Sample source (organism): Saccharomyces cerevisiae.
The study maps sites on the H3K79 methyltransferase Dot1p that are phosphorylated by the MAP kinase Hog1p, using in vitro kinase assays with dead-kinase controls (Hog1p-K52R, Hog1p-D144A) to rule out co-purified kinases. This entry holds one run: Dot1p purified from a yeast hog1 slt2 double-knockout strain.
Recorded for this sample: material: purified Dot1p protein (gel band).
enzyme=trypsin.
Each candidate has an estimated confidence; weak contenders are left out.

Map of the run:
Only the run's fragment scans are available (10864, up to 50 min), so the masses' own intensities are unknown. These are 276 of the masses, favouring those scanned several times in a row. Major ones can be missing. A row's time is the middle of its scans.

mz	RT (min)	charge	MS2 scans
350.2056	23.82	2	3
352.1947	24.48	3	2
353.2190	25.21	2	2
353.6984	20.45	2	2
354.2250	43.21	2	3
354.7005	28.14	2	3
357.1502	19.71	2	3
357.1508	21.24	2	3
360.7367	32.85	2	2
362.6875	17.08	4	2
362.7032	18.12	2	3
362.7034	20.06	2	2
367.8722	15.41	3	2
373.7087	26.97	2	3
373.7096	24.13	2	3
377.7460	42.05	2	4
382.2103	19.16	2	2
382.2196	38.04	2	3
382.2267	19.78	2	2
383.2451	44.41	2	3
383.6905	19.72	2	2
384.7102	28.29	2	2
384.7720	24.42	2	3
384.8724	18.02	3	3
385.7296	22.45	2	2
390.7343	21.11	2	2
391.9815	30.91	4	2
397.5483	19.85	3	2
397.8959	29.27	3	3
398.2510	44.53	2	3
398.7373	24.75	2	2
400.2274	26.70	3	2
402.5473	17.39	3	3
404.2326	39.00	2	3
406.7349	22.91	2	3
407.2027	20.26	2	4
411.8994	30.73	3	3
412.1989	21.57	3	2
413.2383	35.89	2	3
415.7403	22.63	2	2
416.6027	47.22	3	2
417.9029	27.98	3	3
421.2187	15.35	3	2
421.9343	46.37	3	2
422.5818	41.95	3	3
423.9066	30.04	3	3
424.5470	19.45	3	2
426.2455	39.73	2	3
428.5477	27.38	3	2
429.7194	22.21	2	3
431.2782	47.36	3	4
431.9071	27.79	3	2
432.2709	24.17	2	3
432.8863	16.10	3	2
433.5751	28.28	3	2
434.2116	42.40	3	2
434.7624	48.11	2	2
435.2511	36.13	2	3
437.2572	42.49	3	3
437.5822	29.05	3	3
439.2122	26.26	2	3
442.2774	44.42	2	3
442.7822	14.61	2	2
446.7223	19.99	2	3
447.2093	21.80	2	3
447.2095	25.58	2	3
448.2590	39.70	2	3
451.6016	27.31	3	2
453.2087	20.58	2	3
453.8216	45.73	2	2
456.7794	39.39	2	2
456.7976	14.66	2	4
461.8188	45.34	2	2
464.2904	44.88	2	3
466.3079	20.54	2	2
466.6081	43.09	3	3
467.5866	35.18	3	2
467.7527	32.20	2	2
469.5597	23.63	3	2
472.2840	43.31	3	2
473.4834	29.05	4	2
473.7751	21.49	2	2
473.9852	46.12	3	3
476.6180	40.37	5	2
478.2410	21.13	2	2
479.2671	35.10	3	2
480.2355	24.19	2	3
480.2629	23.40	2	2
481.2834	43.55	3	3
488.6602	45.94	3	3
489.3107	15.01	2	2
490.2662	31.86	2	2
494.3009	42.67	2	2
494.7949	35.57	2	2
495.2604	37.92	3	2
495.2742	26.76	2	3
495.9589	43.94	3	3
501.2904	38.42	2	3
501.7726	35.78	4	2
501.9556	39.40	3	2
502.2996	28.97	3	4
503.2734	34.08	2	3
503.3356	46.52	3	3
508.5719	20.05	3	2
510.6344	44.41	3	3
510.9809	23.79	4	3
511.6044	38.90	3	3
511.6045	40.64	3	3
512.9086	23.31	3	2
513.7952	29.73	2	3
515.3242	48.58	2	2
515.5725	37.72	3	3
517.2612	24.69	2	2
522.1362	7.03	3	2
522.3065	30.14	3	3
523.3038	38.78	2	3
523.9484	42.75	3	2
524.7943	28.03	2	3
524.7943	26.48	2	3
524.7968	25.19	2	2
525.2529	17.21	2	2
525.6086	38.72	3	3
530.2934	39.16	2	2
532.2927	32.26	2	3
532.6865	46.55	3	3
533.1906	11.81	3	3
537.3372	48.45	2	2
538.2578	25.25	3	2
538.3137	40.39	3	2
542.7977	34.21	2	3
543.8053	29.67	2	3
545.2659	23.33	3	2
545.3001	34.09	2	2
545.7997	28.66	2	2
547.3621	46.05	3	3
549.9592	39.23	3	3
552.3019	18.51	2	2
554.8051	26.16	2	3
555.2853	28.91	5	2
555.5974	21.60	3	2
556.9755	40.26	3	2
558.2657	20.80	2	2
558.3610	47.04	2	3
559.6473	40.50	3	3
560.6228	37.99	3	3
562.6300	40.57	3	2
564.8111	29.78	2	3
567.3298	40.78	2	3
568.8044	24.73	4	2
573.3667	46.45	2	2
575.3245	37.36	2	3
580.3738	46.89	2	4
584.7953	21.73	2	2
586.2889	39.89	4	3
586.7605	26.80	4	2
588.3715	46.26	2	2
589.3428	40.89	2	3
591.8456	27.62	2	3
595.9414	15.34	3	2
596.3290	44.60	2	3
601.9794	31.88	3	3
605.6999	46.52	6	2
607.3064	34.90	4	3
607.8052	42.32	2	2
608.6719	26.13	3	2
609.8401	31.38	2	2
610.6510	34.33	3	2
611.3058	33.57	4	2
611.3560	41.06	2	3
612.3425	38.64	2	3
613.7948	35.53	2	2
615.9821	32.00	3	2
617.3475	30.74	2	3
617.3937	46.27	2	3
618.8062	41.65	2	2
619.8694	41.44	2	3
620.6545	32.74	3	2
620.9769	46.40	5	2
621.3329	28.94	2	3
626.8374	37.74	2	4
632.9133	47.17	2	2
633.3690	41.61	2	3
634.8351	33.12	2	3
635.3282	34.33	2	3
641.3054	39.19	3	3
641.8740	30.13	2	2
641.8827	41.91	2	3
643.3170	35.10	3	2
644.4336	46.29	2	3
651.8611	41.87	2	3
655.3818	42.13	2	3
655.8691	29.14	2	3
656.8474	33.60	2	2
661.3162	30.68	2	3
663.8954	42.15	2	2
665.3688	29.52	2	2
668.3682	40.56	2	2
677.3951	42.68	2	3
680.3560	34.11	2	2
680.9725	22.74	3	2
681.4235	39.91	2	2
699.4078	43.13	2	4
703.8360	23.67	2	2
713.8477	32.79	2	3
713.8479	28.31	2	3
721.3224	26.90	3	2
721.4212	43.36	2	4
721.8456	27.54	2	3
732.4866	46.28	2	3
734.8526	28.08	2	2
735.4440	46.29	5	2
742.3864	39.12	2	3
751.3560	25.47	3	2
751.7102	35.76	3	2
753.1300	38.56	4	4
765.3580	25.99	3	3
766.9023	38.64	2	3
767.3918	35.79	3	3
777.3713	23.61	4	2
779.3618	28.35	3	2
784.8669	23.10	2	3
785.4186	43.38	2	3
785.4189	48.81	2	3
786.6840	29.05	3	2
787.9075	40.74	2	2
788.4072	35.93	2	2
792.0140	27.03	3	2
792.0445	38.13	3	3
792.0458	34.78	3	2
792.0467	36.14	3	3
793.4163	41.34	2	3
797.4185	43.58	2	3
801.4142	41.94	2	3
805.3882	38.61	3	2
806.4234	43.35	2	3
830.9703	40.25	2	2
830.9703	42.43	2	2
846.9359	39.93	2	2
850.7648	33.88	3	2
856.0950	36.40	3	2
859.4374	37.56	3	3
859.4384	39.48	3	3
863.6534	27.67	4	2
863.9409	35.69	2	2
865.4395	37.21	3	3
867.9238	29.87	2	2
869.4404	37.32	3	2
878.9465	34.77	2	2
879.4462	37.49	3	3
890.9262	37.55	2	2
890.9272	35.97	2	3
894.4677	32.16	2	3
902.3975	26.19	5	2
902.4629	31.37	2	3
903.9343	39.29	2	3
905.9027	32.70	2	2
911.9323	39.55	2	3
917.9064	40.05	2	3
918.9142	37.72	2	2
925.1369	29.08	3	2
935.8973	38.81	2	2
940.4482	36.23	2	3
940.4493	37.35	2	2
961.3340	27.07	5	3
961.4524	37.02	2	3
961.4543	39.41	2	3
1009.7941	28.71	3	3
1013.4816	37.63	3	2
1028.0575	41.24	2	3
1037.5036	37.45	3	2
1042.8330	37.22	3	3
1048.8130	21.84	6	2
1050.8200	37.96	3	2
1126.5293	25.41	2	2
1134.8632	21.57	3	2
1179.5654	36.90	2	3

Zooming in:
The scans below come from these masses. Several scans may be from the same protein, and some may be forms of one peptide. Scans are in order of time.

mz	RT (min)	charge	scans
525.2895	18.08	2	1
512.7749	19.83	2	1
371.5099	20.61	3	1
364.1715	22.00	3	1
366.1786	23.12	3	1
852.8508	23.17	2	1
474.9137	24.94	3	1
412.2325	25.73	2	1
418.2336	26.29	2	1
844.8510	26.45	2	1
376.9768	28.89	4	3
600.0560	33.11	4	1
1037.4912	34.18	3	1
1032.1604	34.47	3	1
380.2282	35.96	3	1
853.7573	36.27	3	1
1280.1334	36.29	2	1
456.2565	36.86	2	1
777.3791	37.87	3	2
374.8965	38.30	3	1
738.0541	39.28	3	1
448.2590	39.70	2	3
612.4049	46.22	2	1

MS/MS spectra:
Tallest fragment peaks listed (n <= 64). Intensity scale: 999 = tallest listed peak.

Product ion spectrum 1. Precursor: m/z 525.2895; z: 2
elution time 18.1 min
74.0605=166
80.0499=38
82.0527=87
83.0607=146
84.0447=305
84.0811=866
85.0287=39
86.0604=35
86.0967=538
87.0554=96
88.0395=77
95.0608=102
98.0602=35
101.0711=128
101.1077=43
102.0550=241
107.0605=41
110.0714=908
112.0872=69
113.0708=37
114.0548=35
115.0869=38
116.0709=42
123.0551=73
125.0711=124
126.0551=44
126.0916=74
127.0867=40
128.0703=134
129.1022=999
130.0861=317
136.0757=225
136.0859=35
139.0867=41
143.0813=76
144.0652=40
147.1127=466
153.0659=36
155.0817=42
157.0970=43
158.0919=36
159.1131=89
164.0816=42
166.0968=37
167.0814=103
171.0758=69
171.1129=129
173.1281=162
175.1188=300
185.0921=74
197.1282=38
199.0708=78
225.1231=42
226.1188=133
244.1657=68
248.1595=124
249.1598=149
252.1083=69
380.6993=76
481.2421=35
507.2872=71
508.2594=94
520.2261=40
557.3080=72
Interpreted peaks: none
Suggested sequence: unknown

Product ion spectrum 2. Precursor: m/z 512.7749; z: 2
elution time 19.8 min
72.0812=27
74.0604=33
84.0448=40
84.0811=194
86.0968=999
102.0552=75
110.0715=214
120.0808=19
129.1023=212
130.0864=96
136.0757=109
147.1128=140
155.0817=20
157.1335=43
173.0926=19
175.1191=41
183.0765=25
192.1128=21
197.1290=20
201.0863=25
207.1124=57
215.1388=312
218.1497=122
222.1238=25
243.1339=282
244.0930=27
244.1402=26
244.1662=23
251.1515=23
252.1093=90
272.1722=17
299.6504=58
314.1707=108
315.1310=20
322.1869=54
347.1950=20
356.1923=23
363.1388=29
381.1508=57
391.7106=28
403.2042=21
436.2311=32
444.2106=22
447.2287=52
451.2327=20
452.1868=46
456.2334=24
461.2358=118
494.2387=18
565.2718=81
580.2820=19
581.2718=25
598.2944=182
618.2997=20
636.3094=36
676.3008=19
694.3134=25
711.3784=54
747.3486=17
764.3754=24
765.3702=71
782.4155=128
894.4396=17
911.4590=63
Interpreted peaks:
m/z 147.11: y1
m/z 218.15: y2
m/z 347.20: y3
m/z 461.24: y4
m/z 598.29: y5
m/z 299.65: y5++
m/z 711.38: y6
m/z 356.19: y6++
m/z 782.42: y7
m/z 391.71: y7++
m/z 911.46: y8
m/z 456.23: y8++
m/z 243.13: b2
m/z 314.17: b3
m/z 129.10: y1-H2O
m/z 130.09: y1-NH3
m/z 444.21: y4-NH3
m/z 580.28: y5-H2O
m/z 581.27: y5-NH3
m/z 894.44: y8-NH3
m/z 447.23: y8-H2O++
m/z 215.14: a2
m/z 173.09: EA-CO internal
m/z 183.08: EA-H2O internal
m/z 201.09: EA internal
m/z 244.09: NE internal
m/z 251.15: IH internal
m/z 252.11: HN internal
m/z 315.13: NEA internal
m/z 322.19: AIH internal
m/z 363.14: HNE-H2O internal
m/z 381.15: HNE internal
m/z 436.23: AIHN internal
m/z 451.23: EAIH internal
m/z 452.19: HNEA internal
m/z 494.24: IHNE internal
m/z 84.04: immonium E-H2O
m/z 84.08: immonium K-NH3
m/z 86.10: immonium L/I
m/z 102.06: immonium E
m/z 110.07: immonium H
m/z 244.14: b2 iso1
Suggested sequence: IEAIHNEAK
ID confidence: secure
Source protein: Uncharacterized protein YGR237C (YGR237C, P50089)

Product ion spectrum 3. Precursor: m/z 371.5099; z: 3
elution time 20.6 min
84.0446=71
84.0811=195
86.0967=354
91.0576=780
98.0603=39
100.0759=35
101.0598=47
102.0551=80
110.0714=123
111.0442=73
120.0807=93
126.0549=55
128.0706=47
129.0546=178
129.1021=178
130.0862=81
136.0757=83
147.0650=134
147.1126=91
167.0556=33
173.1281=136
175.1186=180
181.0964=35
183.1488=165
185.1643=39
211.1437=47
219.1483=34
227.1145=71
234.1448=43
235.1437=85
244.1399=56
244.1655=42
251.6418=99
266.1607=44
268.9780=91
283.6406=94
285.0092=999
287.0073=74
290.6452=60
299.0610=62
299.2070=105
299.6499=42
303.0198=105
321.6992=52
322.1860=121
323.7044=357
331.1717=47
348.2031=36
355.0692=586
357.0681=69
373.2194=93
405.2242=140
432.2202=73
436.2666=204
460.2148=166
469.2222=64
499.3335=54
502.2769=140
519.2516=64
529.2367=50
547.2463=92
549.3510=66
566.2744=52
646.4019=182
Interpreted peaks:
m/z 175.12: y1
m/z 322.19: y2
m/z 469.22: y3
m/z 566.27: y4
m/z 283.64: y4++
m/z 244.14: b2
m/z 331.17: b3
m/z 460.21: b4
m/z 547.25: b5
m/z 405.22: y3-CH4SO
m/z 502.28: y4-CH4SO
m/z 251.64: y4-CH4SO++
m/z 227.11: b2-NH3
m/z 529.24: b5-H2O
m/z 432.22: a4
m/z 519.25: a5
m/z 84.04: immonium E-H2O
m/z 102.06: immonium E
m/z 120.08: immonium F
Suggested sequence: SRSESPM[+15.9949]FR
ID confidence: probable
Source protein: Uncharacterized protein YGR237C (YGR237C, P50089)

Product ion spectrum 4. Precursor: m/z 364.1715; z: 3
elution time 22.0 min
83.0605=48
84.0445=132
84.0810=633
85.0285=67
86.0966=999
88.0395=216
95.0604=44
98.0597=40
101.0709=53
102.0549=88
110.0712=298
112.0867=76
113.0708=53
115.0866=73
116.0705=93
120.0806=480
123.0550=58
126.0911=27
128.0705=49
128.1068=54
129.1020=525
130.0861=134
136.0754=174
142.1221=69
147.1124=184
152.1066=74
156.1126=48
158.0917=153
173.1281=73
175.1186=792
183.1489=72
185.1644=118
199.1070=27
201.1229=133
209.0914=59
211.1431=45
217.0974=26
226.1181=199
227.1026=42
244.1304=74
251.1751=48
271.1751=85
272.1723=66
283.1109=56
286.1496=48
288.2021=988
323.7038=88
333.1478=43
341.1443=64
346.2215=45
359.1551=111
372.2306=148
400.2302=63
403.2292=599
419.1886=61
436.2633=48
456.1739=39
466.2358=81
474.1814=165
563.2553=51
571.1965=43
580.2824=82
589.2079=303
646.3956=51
Interpreted peaks:
m/z 175.12: y1
m/z 288.20: y2
m/z 403.23: y3
m/z 244.13: b2
m/z 359.16: b3
m/z 474.18: b4
m/z 589.21: b5
m/z 158.09: y1-NH3
m/z 271.18: y2-NH3
m/z 226.12: b2-H2O
m/z 227.10: b2-NH3
m/z 341.14: b3-H2O
m/z 456.17: b4-H2O
m/z 571.20: b5-H2O
m/z 88.04: a1
m/z 84.08: immonium K-NH3
m/z 86.10: immonium L/I
m/z 112.09: immonium R-NH3
Suggested sequence: DKDDDVDLR
ID confidence: secure
Source protein: Uncharacterized protein YGR237C (YGR237C, P50089)

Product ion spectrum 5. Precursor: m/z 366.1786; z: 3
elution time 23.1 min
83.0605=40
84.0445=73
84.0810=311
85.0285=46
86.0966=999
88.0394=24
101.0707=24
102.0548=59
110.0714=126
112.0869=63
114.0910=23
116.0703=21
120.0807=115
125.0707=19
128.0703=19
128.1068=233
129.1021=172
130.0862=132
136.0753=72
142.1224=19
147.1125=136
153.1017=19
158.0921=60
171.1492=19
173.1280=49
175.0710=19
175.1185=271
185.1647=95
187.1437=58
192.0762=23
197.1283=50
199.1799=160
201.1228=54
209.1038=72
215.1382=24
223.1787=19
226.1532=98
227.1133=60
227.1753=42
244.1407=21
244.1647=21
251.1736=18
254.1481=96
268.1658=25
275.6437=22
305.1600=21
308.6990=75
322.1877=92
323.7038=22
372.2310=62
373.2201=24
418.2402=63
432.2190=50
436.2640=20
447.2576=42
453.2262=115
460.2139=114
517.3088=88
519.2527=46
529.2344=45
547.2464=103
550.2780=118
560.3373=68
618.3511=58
Against scan 3, the neutral mass is about 15.99 Da lighter. Shared peaks include scan 3's b2, b4, b5, y1 and y2. Moved by the same mass, divided by the ion's charge: scan 3's y3 to 453.23, y4 to 550.28, y4++ to 275.64.
Interpreted peaks:
m/z 175.12: y1
m/z 322.19: y2
m/z 453.23: y3
m/z 550.28: y4
m/z 275.64: y4++
m/z 244.14: b2
m/z 460.21: b4
m/z 547.25: b5
m/z 158.09: y1-NH3
m/z 305.16: y2-NH3
m/z 529.23: b5-H2O
m/z 432.22: a4
m/z 519.25: a5
m/z 84.04: immonium E-H2O
m/z 102.05: immonium E
m/z 112.09: immonium R-NH3
m/z 120.08: immonium F
Suggested sequence: SRSESPMFR
ID confidence: secure
Source protein: Uncharacterized protein YGR237C (YGR237C, P50089)

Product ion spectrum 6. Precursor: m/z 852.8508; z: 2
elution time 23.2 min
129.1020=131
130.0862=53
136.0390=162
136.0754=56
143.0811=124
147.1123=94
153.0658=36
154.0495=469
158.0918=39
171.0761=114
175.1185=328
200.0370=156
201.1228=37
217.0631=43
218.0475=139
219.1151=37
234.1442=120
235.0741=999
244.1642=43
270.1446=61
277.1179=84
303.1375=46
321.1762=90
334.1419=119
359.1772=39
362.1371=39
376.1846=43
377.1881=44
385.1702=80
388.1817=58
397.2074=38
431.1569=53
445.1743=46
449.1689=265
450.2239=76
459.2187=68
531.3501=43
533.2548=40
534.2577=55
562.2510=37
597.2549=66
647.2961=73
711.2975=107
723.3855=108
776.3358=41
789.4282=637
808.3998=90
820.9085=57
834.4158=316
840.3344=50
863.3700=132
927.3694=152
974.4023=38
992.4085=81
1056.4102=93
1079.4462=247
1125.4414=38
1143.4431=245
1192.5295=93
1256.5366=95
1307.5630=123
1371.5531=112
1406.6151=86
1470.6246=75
Interpreted peaks:
m/z 147.11: y1
m/z 234.14: y2
m/z 321.18: y3
m/z 597.25: y5
m/z 711.30: y6
m/z 840.33: y7
m/z 927.37: y8
m/z 1056.41: y9
m/z 1143.44: y10
m/z 1256.54: y11
m/z 1371.55: y12
m/z 1470.62: y13
m/z 235.07: b2
m/z 334.14: b3
m/z 449.17: b4
m/z 562.25: b5
m/z 129.10: y1-H2O
m/z 130.09: y1-NH3
m/z 533.25: y5-CH4SO
m/z 647.30: y6-CH4SO
m/z 776.34: y7-CH4SO
m/z 863.37: y8-CH4SO
m/z 992.41: y9-CH4SO
m/z 1079.45: y10-CH4SO
m/z 1125.44: y10-H2O
m/z 1192.53: y11-CH4SO
m/z 1307.56: y12-CH4SO
m/z 1406.62: y13-CH4SO
m/z 171.08: b2-CH4SO
m/z 217.06: b2-H2O
m/z 270.14: b3-CH4SO
m/z 385.17: b4-CH4SO
m/z 431.16: b4-H2O
m/z 534.26: a5
m/z 362.14: M[+15.9949]VD internal
Suggested sequence: SM[+15.9949]VDLSESENM[+15.9949]ESSK
ID confidence: secure
Source protein: Uncharacterized protein YGR237C (YGR237C, P50089)

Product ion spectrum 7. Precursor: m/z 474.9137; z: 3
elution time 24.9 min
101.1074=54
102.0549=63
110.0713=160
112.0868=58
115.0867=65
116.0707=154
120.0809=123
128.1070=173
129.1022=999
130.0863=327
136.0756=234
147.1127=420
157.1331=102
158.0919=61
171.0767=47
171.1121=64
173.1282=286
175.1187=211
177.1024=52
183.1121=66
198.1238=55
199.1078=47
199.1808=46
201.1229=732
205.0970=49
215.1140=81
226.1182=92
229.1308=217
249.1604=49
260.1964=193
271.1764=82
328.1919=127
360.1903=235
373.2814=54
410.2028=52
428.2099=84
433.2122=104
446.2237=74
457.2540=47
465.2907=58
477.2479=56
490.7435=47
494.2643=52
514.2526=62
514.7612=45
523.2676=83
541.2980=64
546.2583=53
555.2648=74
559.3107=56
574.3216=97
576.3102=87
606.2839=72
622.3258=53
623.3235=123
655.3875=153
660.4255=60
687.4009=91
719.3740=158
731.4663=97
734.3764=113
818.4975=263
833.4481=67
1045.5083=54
Interpreted peaks:
m/z 175.12: y1
m/z 606.28: y5
m/z 734.38: y6
m/z 833.45: y7
m/z 490.74: y8++
m/z 555.26: y9++
m/z 201.12: b2
m/z 158.09: y1-NH3
m/z 523.27: y9-CH4SO++
m/z 546.26: y9-H2O++
m/z 183.11: b2-H2O
m/z 173.13: a2
m/z 101.11: immonium K
m/z 102.05: immonium E
m/z 112.09: immonium R-NH3
Suggested sequence: ISIEM[+15.9949]VKENSTR
ID confidence: secure
Source protein: Uncharacterized protein YGR237C (YGR237C, P50089)
Another precursor seems to contribute: KSASSLILK, charge 2, m/z 473.80; its peaks: y1 147.11, y2 260.20, y3 373.28, b6 574.32, y6 660.43, b7 687.40, y7 731.47, y8 818.50

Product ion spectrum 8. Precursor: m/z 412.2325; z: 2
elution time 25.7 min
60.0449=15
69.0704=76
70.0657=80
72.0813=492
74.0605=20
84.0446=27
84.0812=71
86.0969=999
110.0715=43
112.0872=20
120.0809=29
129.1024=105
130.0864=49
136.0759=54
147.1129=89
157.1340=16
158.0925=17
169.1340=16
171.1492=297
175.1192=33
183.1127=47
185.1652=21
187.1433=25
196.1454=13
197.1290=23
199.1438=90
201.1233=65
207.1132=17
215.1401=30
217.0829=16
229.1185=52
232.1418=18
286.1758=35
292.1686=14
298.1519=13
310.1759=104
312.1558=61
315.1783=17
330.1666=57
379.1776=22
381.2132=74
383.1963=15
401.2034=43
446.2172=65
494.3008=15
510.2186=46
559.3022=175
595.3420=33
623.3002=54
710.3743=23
Interpreted peaks:
m/z 147.11: y1
m/z 310.18: y2
m/z 381.21: y3
m/z 494.30: y4
m/z 595.34: y5
m/z 710.37: y6
m/z 229.12: b2
m/z 330.17: b3
m/z 129.10: y1-H2O
m/z 130.09: y1-NH3
m/z 312.16: b3-H2O
m/z 201.12: a2
m/z 187.14: TL-CO internal
m/z 197.13: TL-H2O internal
m/z 215.14: TL internal
m/z 217.08: DT internal
m/z 286.18: TLA internal
m/z 401.20: DTLA internal
m/z 74.06: immonium T
m/z 84.08: immonium K-NH3
m/z 86.10: immonium L/I
m/z 136.08: immonium Y
Suggested sequence: IDTLAYK
ID confidence: secure
Source protein: Uncharacterized protein YGR237C (YGR237C, P50089)

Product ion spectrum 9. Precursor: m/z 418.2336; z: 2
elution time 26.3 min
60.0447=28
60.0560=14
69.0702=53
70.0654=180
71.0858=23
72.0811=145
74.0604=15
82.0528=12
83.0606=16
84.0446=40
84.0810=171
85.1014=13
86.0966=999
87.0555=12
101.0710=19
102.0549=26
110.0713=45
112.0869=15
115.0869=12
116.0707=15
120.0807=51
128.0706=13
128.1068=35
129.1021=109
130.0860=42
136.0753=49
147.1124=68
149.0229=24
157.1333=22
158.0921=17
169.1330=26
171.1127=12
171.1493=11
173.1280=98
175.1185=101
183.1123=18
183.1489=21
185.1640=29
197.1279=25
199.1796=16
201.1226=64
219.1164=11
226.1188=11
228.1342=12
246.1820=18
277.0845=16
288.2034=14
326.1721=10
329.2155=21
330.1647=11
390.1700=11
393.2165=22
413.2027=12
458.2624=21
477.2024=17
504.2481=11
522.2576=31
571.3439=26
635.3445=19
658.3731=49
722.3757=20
Against scan 7, the neutral mass is about 587.27 Da lighter. Shared peaks include that scan's b2. Shifted by that mass: scan 7's y6 to 147.11 (y1 here), y7 to 246.18 (y2 here).
Interpreted peaks:
m/z 147.11: y1
m/z 246.18: y2
m/z 393.22: y3
m/z 522.26: y4
m/z 635.34: y5
m/z 722.38: y6
m/z 201.12: b2
m/z 129.10: y1-H2O
m/z 130.09: y1-NH3
m/z 329.22: y3-CH4SO
m/z 458.26: y4-CH4SO
m/z 504.25: y4-H2O
m/z 571.34: y5-CH4SO
m/z 658.37: y6-CH4SO
m/z 183.11: b2-H2O
m/z 173.13: a2
m/z 277.08: EM[+15.9949] internal
m/z 330.16: SIE internal
m/z 390.17: IEM[+15.9949] internal
m/z 477.20: SIEM[+15.9949] internal
m/z 60.04: immonium S
m/z 72.08: immonium V
m/z 84.04: immonium E-H2O
m/z 84.08: immonium K-NH3
m/z 86.10: immonium L/I
m/z 102.05: immonium E
Suggested sequence: ISIEM[+15.9949]VK
ID confidence: secure
Source protein: Uncharacterized protein YGR237C (YGR237C, P50089)

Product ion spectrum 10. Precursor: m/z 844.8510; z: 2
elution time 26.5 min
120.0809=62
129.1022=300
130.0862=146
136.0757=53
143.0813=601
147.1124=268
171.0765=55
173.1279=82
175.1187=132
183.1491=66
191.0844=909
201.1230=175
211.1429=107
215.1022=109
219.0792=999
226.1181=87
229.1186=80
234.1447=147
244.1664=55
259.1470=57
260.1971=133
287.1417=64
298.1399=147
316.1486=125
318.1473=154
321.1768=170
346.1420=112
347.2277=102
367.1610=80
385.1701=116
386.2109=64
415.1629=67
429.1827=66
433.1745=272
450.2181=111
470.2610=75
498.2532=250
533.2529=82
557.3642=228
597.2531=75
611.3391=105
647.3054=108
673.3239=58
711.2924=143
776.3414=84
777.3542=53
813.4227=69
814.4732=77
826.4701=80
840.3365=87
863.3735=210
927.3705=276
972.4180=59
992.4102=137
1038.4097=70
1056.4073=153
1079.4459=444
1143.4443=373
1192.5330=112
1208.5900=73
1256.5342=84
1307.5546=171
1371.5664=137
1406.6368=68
Against scan 6, this peptide measures about 16.00 Da lighter. Shared peaks include that scan's y5, y6, y7, y8, y9, y10, y11 and y12. Moved by the same mass: that scan's b2 to 219.08, b3 to 318.15, b4 to 433.17.
Interpreted peaks:
m/z 147.11: y1
m/z 234.14: y2
m/z 321.18: y3
m/z 450.22: y4
m/z 597.25: y5
m/z 711.29: y6
m/z 840.34: y7
m/z 927.37: y8
m/z 1056.41: y9
m/z 1143.44: y10
m/z 1256.53: y11
m/z 1371.57: y12
m/z 219.08: b2
m/z 318.15: b3
m/z 433.17: b4
m/z 129.10: y1-H2O
m/z 130.09: y1-NH3
m/z 533.25: y5-CH4SO
m/z 776.34: y7-CH4SO
m/z 863.37: y8-CH4SO
m/z 992.41: y9-CH4SO
m/z 1038.41: y9-H2O
m/z 1079.45: y10-CH4SO
m/z 1192.53: y11-CH4SO
m/z 1307.55: y12-CH4SO
m/z 415.16: b4-H2O
m/z 191.08: a2
m/z 173.13: LS-CO internal
m/z 201.12: LS internal
m/z 215.10: VD internal
m/z 229.12: DL internal
m/z 298.14: DLS-H2O internal
m/z 316.15: DLS internal
m/z 346.14: MVD internal
Suggested sequence: SMVDLSESENM[+15.9949]ESSK
ID confidence: secure
Source protein: Uncharacterized protein YGR237C (YGR237C, P50089)

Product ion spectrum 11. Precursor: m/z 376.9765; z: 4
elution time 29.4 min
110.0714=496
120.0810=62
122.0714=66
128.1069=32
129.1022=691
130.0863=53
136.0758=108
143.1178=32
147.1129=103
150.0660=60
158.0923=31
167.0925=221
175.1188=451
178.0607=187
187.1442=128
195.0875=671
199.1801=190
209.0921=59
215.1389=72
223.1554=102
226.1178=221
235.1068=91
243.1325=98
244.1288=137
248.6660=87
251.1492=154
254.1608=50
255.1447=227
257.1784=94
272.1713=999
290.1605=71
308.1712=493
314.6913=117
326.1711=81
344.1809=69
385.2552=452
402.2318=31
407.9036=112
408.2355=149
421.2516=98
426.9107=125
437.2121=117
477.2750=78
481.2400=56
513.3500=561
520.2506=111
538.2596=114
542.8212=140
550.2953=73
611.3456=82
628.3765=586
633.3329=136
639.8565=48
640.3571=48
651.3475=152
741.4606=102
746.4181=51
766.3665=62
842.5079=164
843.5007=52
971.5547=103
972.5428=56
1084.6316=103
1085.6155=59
Interpreted peaks: none
Suggested sequence: unidentified

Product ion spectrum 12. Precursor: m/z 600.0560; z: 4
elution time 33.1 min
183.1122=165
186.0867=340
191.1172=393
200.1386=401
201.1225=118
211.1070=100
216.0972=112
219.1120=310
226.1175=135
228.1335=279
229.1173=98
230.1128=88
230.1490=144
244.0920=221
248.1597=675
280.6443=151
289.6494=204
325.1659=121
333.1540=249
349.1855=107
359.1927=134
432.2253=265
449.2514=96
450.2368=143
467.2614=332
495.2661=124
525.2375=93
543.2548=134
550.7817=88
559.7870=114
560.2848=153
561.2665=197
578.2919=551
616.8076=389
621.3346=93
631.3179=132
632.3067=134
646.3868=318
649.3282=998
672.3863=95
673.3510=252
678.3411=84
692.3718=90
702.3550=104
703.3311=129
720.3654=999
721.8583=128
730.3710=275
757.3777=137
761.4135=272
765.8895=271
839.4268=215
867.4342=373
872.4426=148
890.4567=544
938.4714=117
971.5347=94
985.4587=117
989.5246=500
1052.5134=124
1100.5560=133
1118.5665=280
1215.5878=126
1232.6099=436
Interpreted peaks:
m/z 248.16: y2
m/z 646.39: y5
m/z 761.41: y6
m/z 890.46: y7
m/z 989.52: y8
m/z 495.27: y8++
m/z 1118.57: y9
m/z 559.79: y9++
m/z 1232.61: y10
m/z 616.81: y10++
m/z 673.35: y11++
m/z 730.37: y12++
m/z 765.89: y13++
m/z 839.43: y14++
m/z 349.19: b3
m/z 450.24: b4
m/z 578.29: b5
m/z 289.65: b5++
m/z 649.33: b6
m/z 325.17: b6++
m/z 720.37: b7
m/z 867.43: b8
m/z 938.47: b9
m/z 1052.51: b10
m/z 230.15: y2-H2O
m/z 359.19: y3-H2O
m/z 872.44: y7-H2O
m/z 1100.56: y9-H2O
m/z 550.78: y9-H2O++
m/z 1215.59: y10-NH3
m/z 721.86: y12-NH3++
m/z 757.38: y13-NH3++
m/z 432.23: b4-H2O
m/z 560.28: b5-H2O
m/z 561.27: b5-NH3
m/z 280.64: b5-H2O++
m/z 631.32: b6-H2O
m/z 632.31: b6-NH3
m/z 702.36: b7-H2O
m/z 621.33: a6
m/z 692.37: a7
m/z 186.09: AN internal
m/z 191.12: AF-CO internal
m/z 200.14: NL-CO internal
m/z 201.12: EV-CO internal
m/z 211.11: EV-H2O internal
m/z 216.10: NE-CO internal
m/z 219.11: AF internal
m/z 228.13: NL internal
m/z 229.12: EV internal
m/z 230.11: TQ internal
m/z 244.09: NE internal
m/z 333.15: FAN internal
Suggested sequence: KGYTQAAFANLNEVEDRIETK
ID confidence: secure
Source protein: Uncharacterized protein YGR237C (YGR237C, P50089)

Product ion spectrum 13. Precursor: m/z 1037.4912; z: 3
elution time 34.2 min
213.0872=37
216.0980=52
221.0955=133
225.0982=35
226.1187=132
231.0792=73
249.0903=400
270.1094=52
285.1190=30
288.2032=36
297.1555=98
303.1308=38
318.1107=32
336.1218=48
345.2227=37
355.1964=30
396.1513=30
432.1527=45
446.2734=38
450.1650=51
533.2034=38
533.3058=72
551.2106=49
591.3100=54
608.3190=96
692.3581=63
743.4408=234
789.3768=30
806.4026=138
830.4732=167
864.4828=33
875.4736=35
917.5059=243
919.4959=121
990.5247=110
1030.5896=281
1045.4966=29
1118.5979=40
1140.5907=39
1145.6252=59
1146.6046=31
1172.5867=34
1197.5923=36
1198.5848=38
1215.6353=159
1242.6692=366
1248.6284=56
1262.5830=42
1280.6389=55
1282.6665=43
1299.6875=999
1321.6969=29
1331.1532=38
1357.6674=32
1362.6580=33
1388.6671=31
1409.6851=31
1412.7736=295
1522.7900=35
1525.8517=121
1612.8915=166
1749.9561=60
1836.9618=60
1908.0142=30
Interpreted peaks:
m/z 288.20: y2
m/z 345.22: y3
m/z 446.27: y4
m/z 533.31: y5
m/z 743.44: y7
m/z 830.47: y8
m/z 917.51: y9
m/z 1030.59: y10
m/z 1145.63: y11
m/z 1242.67: y12
m/z 1299.69: y13
m/z 1412.77: y14
m/z 1525.85: y15
m/z 1612.89: y16
m/z 1749.96: y17
m/z 875.47: y17++
m/z 1836.96: y18
m/z 1908.01: y19
m/z 1172.59: y23++
m/z 1280.64: y25++
m/z 1331.15: y26++
m/z 249.09: b2
m/z 336.12: b3
m/z 450.17: b4
m/z 551.21: b5
m/z 1282.67: y13-NH3
m/z 1140.59: y23-CH4SO++
m/z 1248.63: y25-CH4SO++
m/z 231.08: b2-H2O
m/z 318.11: b3-H2O
m/z 432.15: b4-H2O
m/z 533.20: b5-H2O
m/z 221.10: a2
m/z 213.09: PD internal
m/z 216.10: NT internal
m/z 225.10: SH internal
m/z 270.11: GPD internal
m/z 285.12: TSN-H2O internal
m/z 303.13: TSN internal
Suggested sequence: M[+15.9949]TSNTSESM[+15.9949]TTASHSLIGPDLSSPLSTGIR
ID confidence: secure
Source protein: Uncharacterized protein YGR237C (YGR237C, P50089)

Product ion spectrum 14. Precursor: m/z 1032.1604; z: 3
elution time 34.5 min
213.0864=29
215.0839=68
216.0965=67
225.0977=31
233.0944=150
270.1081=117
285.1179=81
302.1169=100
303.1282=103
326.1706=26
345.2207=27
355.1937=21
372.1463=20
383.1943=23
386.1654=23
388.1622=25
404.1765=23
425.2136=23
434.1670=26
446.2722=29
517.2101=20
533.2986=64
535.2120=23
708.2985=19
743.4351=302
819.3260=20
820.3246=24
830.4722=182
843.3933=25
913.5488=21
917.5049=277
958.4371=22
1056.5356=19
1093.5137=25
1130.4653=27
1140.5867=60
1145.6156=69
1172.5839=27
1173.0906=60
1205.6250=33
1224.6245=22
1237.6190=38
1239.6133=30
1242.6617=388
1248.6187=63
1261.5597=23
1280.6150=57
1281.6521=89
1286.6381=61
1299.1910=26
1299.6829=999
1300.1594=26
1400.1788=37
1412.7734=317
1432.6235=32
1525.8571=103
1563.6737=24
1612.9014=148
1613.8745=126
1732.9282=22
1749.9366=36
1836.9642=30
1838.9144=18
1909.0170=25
Relative to scan 13, the neutral mass is about 15.99 Da lighter. The peaks in common include scan 13's y13, y14, y15, y16, y17, y18, y23++ and y25++. Shifted by that mass: that scan's b2 to 233.09, b4 to 434.17, b5 to 535.21.
Interpreted peaks:
m/z 345.22: y3
m/z 446.27: y4
m/z 533.30: y5
m/z 743.44: y7
m/z 830.47: y8
m/z 917.50: y9
m/z 1145.62: y11
m/z 1242.66: y12
m/z 1299.68: y13
m/z 1412.77: y14
m/z 1525.86: y15
m/z 1612.90: y16
m/z 1749.94: y17
m/z 1836.96: y18
m/z 1172.58: y23++
m/z 1280.62: y25++
m/z 233.09: b2
m/z 434.17: b4
m/z 535.21: b5
m/z 1281.65: y13-H2O
m/z 1732.93: y17-NH3
m/z 1140.59: y23-CH4SO++
m/z 1248.62: y25-CH4SO++
m/z 215.08: b2-H2O
m/z 302.12: b3-H2O
m/z 517.21: b5-H2O
m/z 820.32: b8-H2O
m/z 213.09: PD internal
m/z 216.10: NT internal
m/z 225.10: SH internal
m/z 270.11: GPD internal
m/z 285.12: TSN-H2O internal
m/z 303.13: TSN internal
m/z 326.17: PDL internal
m/z 404.18: TSNT internal
m/z 425.21: SHSL internal
m/z 1173.09: y23++ iso1
Suggested sequence: MTSNTSESM[+15.9949]TTASHSLIGPDLSSPLSTGIR
ID confidence: secure
Source protein: Uncharacterized protein YGR237C (YGR237C, P50089)

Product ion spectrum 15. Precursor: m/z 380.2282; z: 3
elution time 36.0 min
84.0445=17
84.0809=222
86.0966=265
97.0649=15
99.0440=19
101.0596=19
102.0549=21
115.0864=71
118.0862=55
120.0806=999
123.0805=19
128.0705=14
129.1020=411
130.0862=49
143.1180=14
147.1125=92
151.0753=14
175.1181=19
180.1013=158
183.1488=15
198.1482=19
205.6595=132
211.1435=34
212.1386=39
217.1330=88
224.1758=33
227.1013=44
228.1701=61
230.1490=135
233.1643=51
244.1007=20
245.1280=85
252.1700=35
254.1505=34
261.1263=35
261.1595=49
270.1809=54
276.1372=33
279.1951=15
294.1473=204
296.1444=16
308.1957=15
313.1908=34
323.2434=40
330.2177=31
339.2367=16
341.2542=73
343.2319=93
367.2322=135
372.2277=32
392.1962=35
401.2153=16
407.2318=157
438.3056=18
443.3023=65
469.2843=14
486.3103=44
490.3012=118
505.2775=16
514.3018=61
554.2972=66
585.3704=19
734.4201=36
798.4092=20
Interpreted peaks:
m/z 147.11: y1
m/z 294.15: y2
m/z 407.23: y3
m/z 554.30: y4
m/z 228.17: b2
m/z 341.25: b3
m/z 438.31: b4
m/z 585.37: b5
m/z 129.10: y1-H2O
m/z 130.09: y1-NH3
m/z 230.15: y2-CH4SO
m/z 276.14: y2-H2O
m/z 343.23: y3-CH4SO
m/z 490.30: y4-CH4SO
m/z 734.42: y6-CH4SO
m/z 211.14: b2-NH3
m/z 323.24: b3-H2O
m/z 217.13: PF-CO internal
m/z 233.16: FL-CO internal
m/z 245.13: PF internal
m/z 261.13: LM[+15.9949] internal
m/z 261.16: FL internal
m/z 339.24: KLP internal
m/z 392.20: PFF internal
m/z 505.28: LPFF internal
m/z 84.08: immonium K-NH3
m/z 86.10: immonium L/I
m/z 120.08: immonium F
Suggested sequence: VKLPFFLM[+15.9949]K
ID confidence: secure
Source protein: Uncharacterized protein YGR237C (YGR237C, P50089)

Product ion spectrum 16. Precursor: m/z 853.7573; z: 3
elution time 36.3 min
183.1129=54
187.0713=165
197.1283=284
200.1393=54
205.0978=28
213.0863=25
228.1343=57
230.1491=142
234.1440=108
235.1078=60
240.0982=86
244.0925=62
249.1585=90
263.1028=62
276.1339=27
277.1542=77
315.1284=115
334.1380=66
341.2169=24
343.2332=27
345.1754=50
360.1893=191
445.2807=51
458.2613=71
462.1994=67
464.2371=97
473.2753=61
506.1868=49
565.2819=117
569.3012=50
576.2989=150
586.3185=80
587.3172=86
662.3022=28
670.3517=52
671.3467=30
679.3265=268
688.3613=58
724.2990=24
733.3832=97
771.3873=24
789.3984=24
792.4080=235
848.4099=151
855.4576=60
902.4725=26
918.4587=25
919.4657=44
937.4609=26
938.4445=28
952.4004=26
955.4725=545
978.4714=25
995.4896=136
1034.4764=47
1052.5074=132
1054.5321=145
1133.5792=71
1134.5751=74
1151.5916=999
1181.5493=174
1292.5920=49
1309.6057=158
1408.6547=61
Interpreted peaks:
m/z 234.14: y2
m/z 464.24: y4
m/z 565.28: y5
m/z 679.33: y6
m/z 792.41: y7
m/z 955.47: y8
m/z 1054.53: y9
m/z 1151.59: y10
m/z 576.30: y10++
m/z 230.15: b2
m/z 343.23: b3
m/z 458.26: b4
m/z 586.32: b5
m/z 733.38: b6
m/z 848.41: b7
m/z 995.49: b8
m/z 1052.51: b9
m/z 1181.55: b10
m/z 1309.61: b11
m/z 1408.65: b12
m/z 345.18: y3-H2O
m/z 662.30: y6-NH3
m/z 937.46: y8-H2O
m/z 938.44: y8-NH3
m/z 1133.58: y10-H2O
m/z 1134.58: y10-NH3
m/z 1034.48: b9-H2O
m/z 1292.59: b11-NH3
m/z 187.07: GE internal
m/z 197.13: VP internal
m/z 200.14: QV-CO internal
m/z 205.10: FG internal
m/z 228.13: QV internal
m/z 235.11: FD-CO internal
m/z 244.09: DQ internal
m/z 249.16: YL-CO internal
m/z 263.10: FD internal
m/z 276.13: QF internal
m/z 277.15: YL internal
m/z 315.13: GEQ internal
m/z 334.14: FGE internal
m/z 360.19: PVY internal
m/z 462.20: FGEQ internal
m/z 473.28: PVYL internal
m/z 506.19: DQFD internal
m/z 587.32: PVYLN internal
m/z 688.36: PVYLNT internal
Suggested sequence: TKIDQFDFGEQVPVYLNTTESK
ID confidence: secure
Source protein: Uncharacterized protein YGR237C (YGR237C, P50089)

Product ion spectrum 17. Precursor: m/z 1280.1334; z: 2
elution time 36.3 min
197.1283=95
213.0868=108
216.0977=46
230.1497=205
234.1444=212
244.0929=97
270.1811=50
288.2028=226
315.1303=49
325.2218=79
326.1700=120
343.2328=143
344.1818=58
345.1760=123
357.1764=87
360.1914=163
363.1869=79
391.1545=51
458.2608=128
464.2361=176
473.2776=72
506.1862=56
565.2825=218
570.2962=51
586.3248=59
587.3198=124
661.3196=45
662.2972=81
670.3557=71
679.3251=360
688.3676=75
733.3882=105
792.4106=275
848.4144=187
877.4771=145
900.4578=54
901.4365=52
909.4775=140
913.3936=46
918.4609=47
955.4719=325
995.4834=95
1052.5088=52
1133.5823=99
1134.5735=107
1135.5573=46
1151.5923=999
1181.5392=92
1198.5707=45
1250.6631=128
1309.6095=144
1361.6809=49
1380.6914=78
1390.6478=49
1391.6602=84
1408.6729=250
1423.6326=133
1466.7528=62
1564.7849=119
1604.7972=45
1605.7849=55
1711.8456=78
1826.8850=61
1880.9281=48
The same neutral mass as scan 16, at another charge and at about the same time. Recurring here: scan 16's b12, y2, y4, y5, y6, y7, y8 and y10.
Interpreted peaks:
m/z 234.14: y2
m/z 363.19: y3
m/z 464.24: y4
m/z 565.28: y5
m/z 679.33: y6
m/z 792.41: y7
m/z 955.47: y8
m/z 1151.59: y10
m/z 1250.66: y11
m/z 1564.78: y14
m/z 1711.85: y15
m/z 1826.89: y16
m/z 230.15: b2
m/z 343.23: b3
m/z 458.26: b4
m/z 586.32: b5
m/z 733.39: b6
m/z 848.41: b7
m/z 995.48: b8
m/z 1052.51: b9
m/z 1181.54: b10
m/z 1309.61: b11
m/z 1408.67: b12
m/z 1604.80: b14
m/z 1880.93: b16
m/z 345.18: y3-H2O
m/z 661.32: y6-H2O
m/z 662.30: y6-NH3
m/z 1133.58: y10-H2O
m/z 1134.57: y10-NH3
m/z 325.22: b3-H2O
m/z 1198.57: b21-NH3++
m/z 197.13: VP internal
m/z 216.10: NT internal
m/z 244.09: DQ internal
m/z 315.13: GEQ internal
m/z 357.18: IDQ internal
m/z 360.19: PVY internal
m/z 473.28: PVYL internal
m/z 506.19: DQFD internal
m/z 587.32: PVYLN internal
m/z 688.37: PVYLNT internal
Suggested sequence: TKIDQFDFGEQVPVYLNTTESK
ID confidence: secure
Source protein: Uncharacterized protein YGR237C (YGR237C, P50089)

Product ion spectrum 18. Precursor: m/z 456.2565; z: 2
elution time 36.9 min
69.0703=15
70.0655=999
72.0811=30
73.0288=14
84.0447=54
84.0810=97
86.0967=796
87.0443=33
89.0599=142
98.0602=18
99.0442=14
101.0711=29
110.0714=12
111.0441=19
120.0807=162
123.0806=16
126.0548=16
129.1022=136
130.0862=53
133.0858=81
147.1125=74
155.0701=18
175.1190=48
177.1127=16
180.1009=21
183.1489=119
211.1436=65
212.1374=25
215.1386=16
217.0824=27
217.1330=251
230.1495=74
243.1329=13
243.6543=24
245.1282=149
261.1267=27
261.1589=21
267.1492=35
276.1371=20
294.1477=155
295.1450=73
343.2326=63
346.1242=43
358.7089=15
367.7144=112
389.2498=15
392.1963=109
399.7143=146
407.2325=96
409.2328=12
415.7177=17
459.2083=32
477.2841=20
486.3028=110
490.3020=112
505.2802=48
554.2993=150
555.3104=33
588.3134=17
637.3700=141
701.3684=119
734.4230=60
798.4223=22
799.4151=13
Relative to scan 15, this peptide measures about 227.16 Da lighter. Recurring here: scan 15's y1, y2, y3 and y4. Shifted by that mass: scan 15's b4 to 211.14 (b2 here).
Interpreted peaks:
m/z 147.11: y1
m/z 294.15: y2
m/z 407.23: y3
m/z 554.30: y4
m/z 701.37: y5
m/z 798.42: y6
m/z 399.71: y6++
m/z 211.14: b2
m/z 505.28: b4
m/z 129.10: y1-H2O
m/z 130.09: y1-NH3
m/z 230.15: y2-CH4SO
m/z 276.14: y2-H2O
m/z 343.23: y3-CH4SO
m/z 490.30: y4-CH4SO
m/z 637.37: y5-CH4SO
m/z 734.42: y6-CH4SO
m/z 367.71: y6-CH4SO++
m/z 183.15: a2
m/z 477.28: a4
m/z 217.13: PF-CO internal
m/z 245.13: PF internal
m/z 261.13: LM[+15.9949] internal
m/z 261.16: FL internal
m/z 267.15: FF-CO internal
m/z 295.15: FF internal
m/z 392.20: PFF internal
m/z 70.07: immonium P
m/z 84.08: immonium K-NH3
m/z 86.10: immonium L/I
m/z 120.08: immonium F
Suggested sequence: LPFFLM[+15.9949]K
ID confidence: secure
Source protein: Uncharacterized protein YGR237C (YGR237C, P50089)

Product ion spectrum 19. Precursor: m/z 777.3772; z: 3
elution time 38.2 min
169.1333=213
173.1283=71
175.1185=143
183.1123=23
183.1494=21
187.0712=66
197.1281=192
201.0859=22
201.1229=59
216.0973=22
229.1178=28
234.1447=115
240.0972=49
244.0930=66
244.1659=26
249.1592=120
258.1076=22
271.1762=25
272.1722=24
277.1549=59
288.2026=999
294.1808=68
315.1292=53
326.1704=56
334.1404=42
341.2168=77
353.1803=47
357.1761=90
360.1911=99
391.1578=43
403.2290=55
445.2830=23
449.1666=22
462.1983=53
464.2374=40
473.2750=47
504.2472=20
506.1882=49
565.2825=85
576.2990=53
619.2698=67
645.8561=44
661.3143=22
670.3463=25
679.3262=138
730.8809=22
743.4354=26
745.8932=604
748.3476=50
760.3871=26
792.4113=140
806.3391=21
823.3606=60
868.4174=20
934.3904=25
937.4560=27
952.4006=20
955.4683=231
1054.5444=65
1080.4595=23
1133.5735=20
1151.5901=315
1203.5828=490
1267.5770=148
Relative to scan 16, the neutral mass is about 229.14 Da lighter. Recurring here: that scan's y4, y5, y6, y7, y8, y9, y10 and y10++. Moved by the same mass: scan 16's b4 to 229.12 (b2 here), b5 to 357.18 (b3 here), b6 to 504.25 (b4 here), b7 to 619.27 (b5 here), b9 to 823.36 (b7 here).
Interpreted peaks:
m/z 234.14: y2
m/z 464.24: y4
m/z 565.28: y5
m/z 679.33: y6
m/z 792.41: y7
m/z 955.47: y8
m/z 1054.54: y9
m/z 1151.59: y10
m/z 576.30: y10++
m/z 229.12: b2
m/z 357.18: b3
m/z 504.25: b4
m/z 619.27: b5
m/z 823.36: b7
m/z 952.40: b8
m/z 1080.46: b9
m/z 661.31: y6-H2O
m/z 937.46: y8-H2O
m/z 1133.57: y10-H2O
m/z 806.34: b7-NH3
m/z 934.39: b8-H2O
m/z 201.12: a2
m/z 315.13: GEQ internal
m/z 334.14: FGE internal
m/z 360.19: PVY internal
m/z 391.16: DQF internal
m/z 449.17: DFGE internal
m/z 462.20: FGEQ internal
m/z 473.28: PVYL internal
m/z 506.19: DQFD internal
Suggested sequence: IDQFDFGEQVPVYLNTTESK
ID confidence: secure
Source protein: Uncharacterized protein YGR237C (YGR237C, P50089)

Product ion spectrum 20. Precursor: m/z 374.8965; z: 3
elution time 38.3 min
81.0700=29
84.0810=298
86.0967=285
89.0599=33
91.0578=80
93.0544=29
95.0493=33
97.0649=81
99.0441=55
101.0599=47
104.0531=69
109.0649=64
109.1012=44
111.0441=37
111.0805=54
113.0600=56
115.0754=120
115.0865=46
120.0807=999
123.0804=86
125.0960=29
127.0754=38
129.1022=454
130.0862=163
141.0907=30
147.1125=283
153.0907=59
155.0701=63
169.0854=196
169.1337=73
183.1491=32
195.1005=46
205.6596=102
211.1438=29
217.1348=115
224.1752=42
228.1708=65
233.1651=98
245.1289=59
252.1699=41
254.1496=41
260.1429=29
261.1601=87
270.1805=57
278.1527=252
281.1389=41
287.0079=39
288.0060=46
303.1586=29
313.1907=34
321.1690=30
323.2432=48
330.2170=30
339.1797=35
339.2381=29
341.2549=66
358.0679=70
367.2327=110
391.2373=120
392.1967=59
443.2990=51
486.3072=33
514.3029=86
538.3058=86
Compared with scan 15, this peptide measures about 16.00 Da lighter. Recurring here: that scan's b2, b3 and y1. Shifted by that mass: scan 15's y2 to 278.15, y3 to 391.24, y4 to 538.31.
Interpreted peaks:
m/z 147.11: y1
m/z 278.15: y2
m/z 391.24: y3
m/z 538.31: y4
m/z 228.17: b2
m/z 341.25: b3
m/z 129.10: y1-H2O
m/z 130.09: y1-NH3
m/z 260.14: y2-H2O
m/z 211.14: b2-NH3
m/z 323.24: b3-H2O
m/z 217.13: PF-CO internal
m/z 233.17: FL-CO internal
m/z 245.13: PF internal
m/z 261.16: FL internal
m/z 339.24: KLP internal
m/z 392.20: PFF internal
m/z 486.31: KLPF internal
m/z 84.08: immonium K-NH3
m/z 86.10: immonium L/I
m/z 104.05: immonium M
m/z 120.08: immonium F
Suggested sequence: VKLPFFLMK
ID confidence: secure
Source protein: Uncharacterized protein YGR237C (YGR237C, P50089)

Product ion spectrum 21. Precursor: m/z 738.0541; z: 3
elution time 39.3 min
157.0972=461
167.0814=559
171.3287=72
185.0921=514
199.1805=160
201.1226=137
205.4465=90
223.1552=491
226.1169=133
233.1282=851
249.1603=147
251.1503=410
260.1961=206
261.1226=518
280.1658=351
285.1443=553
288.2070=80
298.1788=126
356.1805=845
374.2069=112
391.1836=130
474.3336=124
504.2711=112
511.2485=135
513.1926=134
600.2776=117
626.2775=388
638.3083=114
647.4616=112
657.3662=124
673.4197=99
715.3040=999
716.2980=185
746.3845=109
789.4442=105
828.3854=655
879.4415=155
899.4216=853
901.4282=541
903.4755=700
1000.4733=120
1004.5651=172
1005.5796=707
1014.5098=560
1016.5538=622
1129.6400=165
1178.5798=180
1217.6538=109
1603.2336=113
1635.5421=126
Interpreted peaks:
m/z 260.20: y2
m/z 474.33: y4
m/z 673.42: y6
m/z 903.48: y8
m/z 1016.55: y9
m/z 1129.64: y10
m/z 657.37: y12++
m/z 251.15: b2
m/z 600.28: b5
m/z 715.30: b6
m/z 828.39: b7
m/z 899.42: b8
m/z 1178.58: b11-H2O
m/z 223.16: a2
Suggested sequence: HISFDDLAPSLIDDQATIIK
ID confidence: secure
Source protein: Uncharacterized protein YGR237C (YGR237C, P50089)

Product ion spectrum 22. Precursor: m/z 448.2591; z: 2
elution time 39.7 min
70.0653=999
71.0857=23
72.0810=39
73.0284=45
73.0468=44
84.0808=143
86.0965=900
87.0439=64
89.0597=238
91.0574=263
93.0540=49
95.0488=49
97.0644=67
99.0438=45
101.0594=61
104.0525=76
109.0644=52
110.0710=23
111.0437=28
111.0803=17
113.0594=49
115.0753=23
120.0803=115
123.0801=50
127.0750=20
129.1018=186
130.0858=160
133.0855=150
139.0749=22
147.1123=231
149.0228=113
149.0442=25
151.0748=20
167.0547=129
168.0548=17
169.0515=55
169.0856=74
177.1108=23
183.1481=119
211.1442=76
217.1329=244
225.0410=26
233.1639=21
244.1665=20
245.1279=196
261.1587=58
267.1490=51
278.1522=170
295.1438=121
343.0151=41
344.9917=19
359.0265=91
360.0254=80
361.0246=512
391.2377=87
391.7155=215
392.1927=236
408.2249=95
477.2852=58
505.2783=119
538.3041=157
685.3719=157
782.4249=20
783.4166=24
Against scan 18, this peptide measures about 15.99 Da lighter. Shared peaks include scan 18's b2, b4 and y1. Shifted by that mass: that scan's y2 to 278.15, y3 to 391.24, y4 to 538.30, y5 to 685.37, y6 to 782.42.
Interpreted peaks:
m/z 147.11: y1
m/z 278.15: y2
m/z 391.24: y3
m/z 538.30: y4
m/z 685.37: y5
m/z 782.42: y6
m/z 391.72: y6++
m/z 211.14: b2
m/z 505.28: b4
m/z 129.10: y1-H2O
m/z 130.09: y1-NH3
m/z 183.15: a2
m/z 477.29: a4
m/z 217.13: PF-CO internal
m/z 233.16: FL-CO internal
m/z 245.13: PF internal
m/z 261.16: FL internal
m/z 267.15: FF-CO internal
m/z 295.14: FF internal
m/z 392.19: PFF internal
m/z 408.22: FFL internal
m/z 70.07: immonium P
m/z 84.08: immonium K-NH3
m/z 86.10: immonium L/I
m/z 104.05: immonium M
m/z 120.08: immonium F
Suggested sequence: LPFFLMK
ID confidence: secure
Source protein: Uncharacterized protein YGR237C (YGR237C, P50089)

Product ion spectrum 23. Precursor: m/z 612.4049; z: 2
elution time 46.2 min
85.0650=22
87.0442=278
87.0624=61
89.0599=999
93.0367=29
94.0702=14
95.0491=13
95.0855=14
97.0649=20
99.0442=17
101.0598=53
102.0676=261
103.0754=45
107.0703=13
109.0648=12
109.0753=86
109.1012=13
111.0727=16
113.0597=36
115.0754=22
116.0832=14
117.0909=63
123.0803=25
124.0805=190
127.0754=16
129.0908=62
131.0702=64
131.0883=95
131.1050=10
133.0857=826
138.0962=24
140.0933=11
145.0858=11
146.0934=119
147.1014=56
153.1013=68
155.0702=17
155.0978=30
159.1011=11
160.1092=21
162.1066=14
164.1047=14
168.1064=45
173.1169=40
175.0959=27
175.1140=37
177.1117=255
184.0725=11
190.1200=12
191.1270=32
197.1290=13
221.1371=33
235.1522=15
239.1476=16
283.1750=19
Interpreted peaks: none
Suggested sequence: unidentified

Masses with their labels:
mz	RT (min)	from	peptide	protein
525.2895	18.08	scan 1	not assigned	-
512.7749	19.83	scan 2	IEAIHNEAK	YGR237C
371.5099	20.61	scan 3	SRSESPM[+15.9949]FR	YGR237C
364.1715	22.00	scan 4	DKDDDVDLR	YGR237C
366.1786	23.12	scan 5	SRSESPMFR	YGR237C
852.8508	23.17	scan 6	SM[+15.9949]VDLSESENM[+15.9949]ESSK	YGR237C
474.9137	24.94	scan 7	ISIEM[+15.9949]VKENSTR	YGR237C
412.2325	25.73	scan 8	IDTLAYK	YGR237C
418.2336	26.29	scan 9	ISIEM[+15.9949]VK	YGR237C
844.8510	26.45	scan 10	SMVDLSESENM[+15.9949]ESSK	YGR237C
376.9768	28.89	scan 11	not assigned	-
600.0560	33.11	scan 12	KGYTQAAFANLNEVEDRIETK	YGR237C
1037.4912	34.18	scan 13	M[+15.9949]TSNTSESM[+15.9949]TTASHSLIGPDLSSPLSTGIR	YGR237C
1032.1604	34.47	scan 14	MTSNTSESM[+15.9949]TTASHSLIGPDLSSPLSTGIR	YGR237C
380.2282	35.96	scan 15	VKLPFFLM[+15.9949]K	YGR237C
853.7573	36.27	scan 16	TKIDQFDFGEQVPVYLNTTESK	YGR237C
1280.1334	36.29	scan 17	TKIDQFDFGEQVPVYLNTTESK	YGR237C
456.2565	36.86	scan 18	LPFFLM[+15.9949]K	YGR237C
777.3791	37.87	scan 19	IDQFDFGEQVPVYLNTTESK	YGR237C
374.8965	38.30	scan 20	VKLPFFLMK	YGR237C
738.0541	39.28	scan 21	HISFDDLAPSLIDDQATIIK	YGR237C
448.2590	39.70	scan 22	LPFFLMK	YGR237C
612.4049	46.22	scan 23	not assigned	-

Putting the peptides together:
- Scans 2, 3, 4, 5, 6, 7, 8, 9, 10, 12, 13, 14, 15, 16, 17, 18, 19, 20, 21 and 22: 14 peptides of Uncharacterized protein YGR237C (YGR237C, P50089). These scans cover residues 10-29, 123-131, 194-229, 259-280, 329-337, 380-386, 396-434, 455-466 and 499-507 of its 785 residues.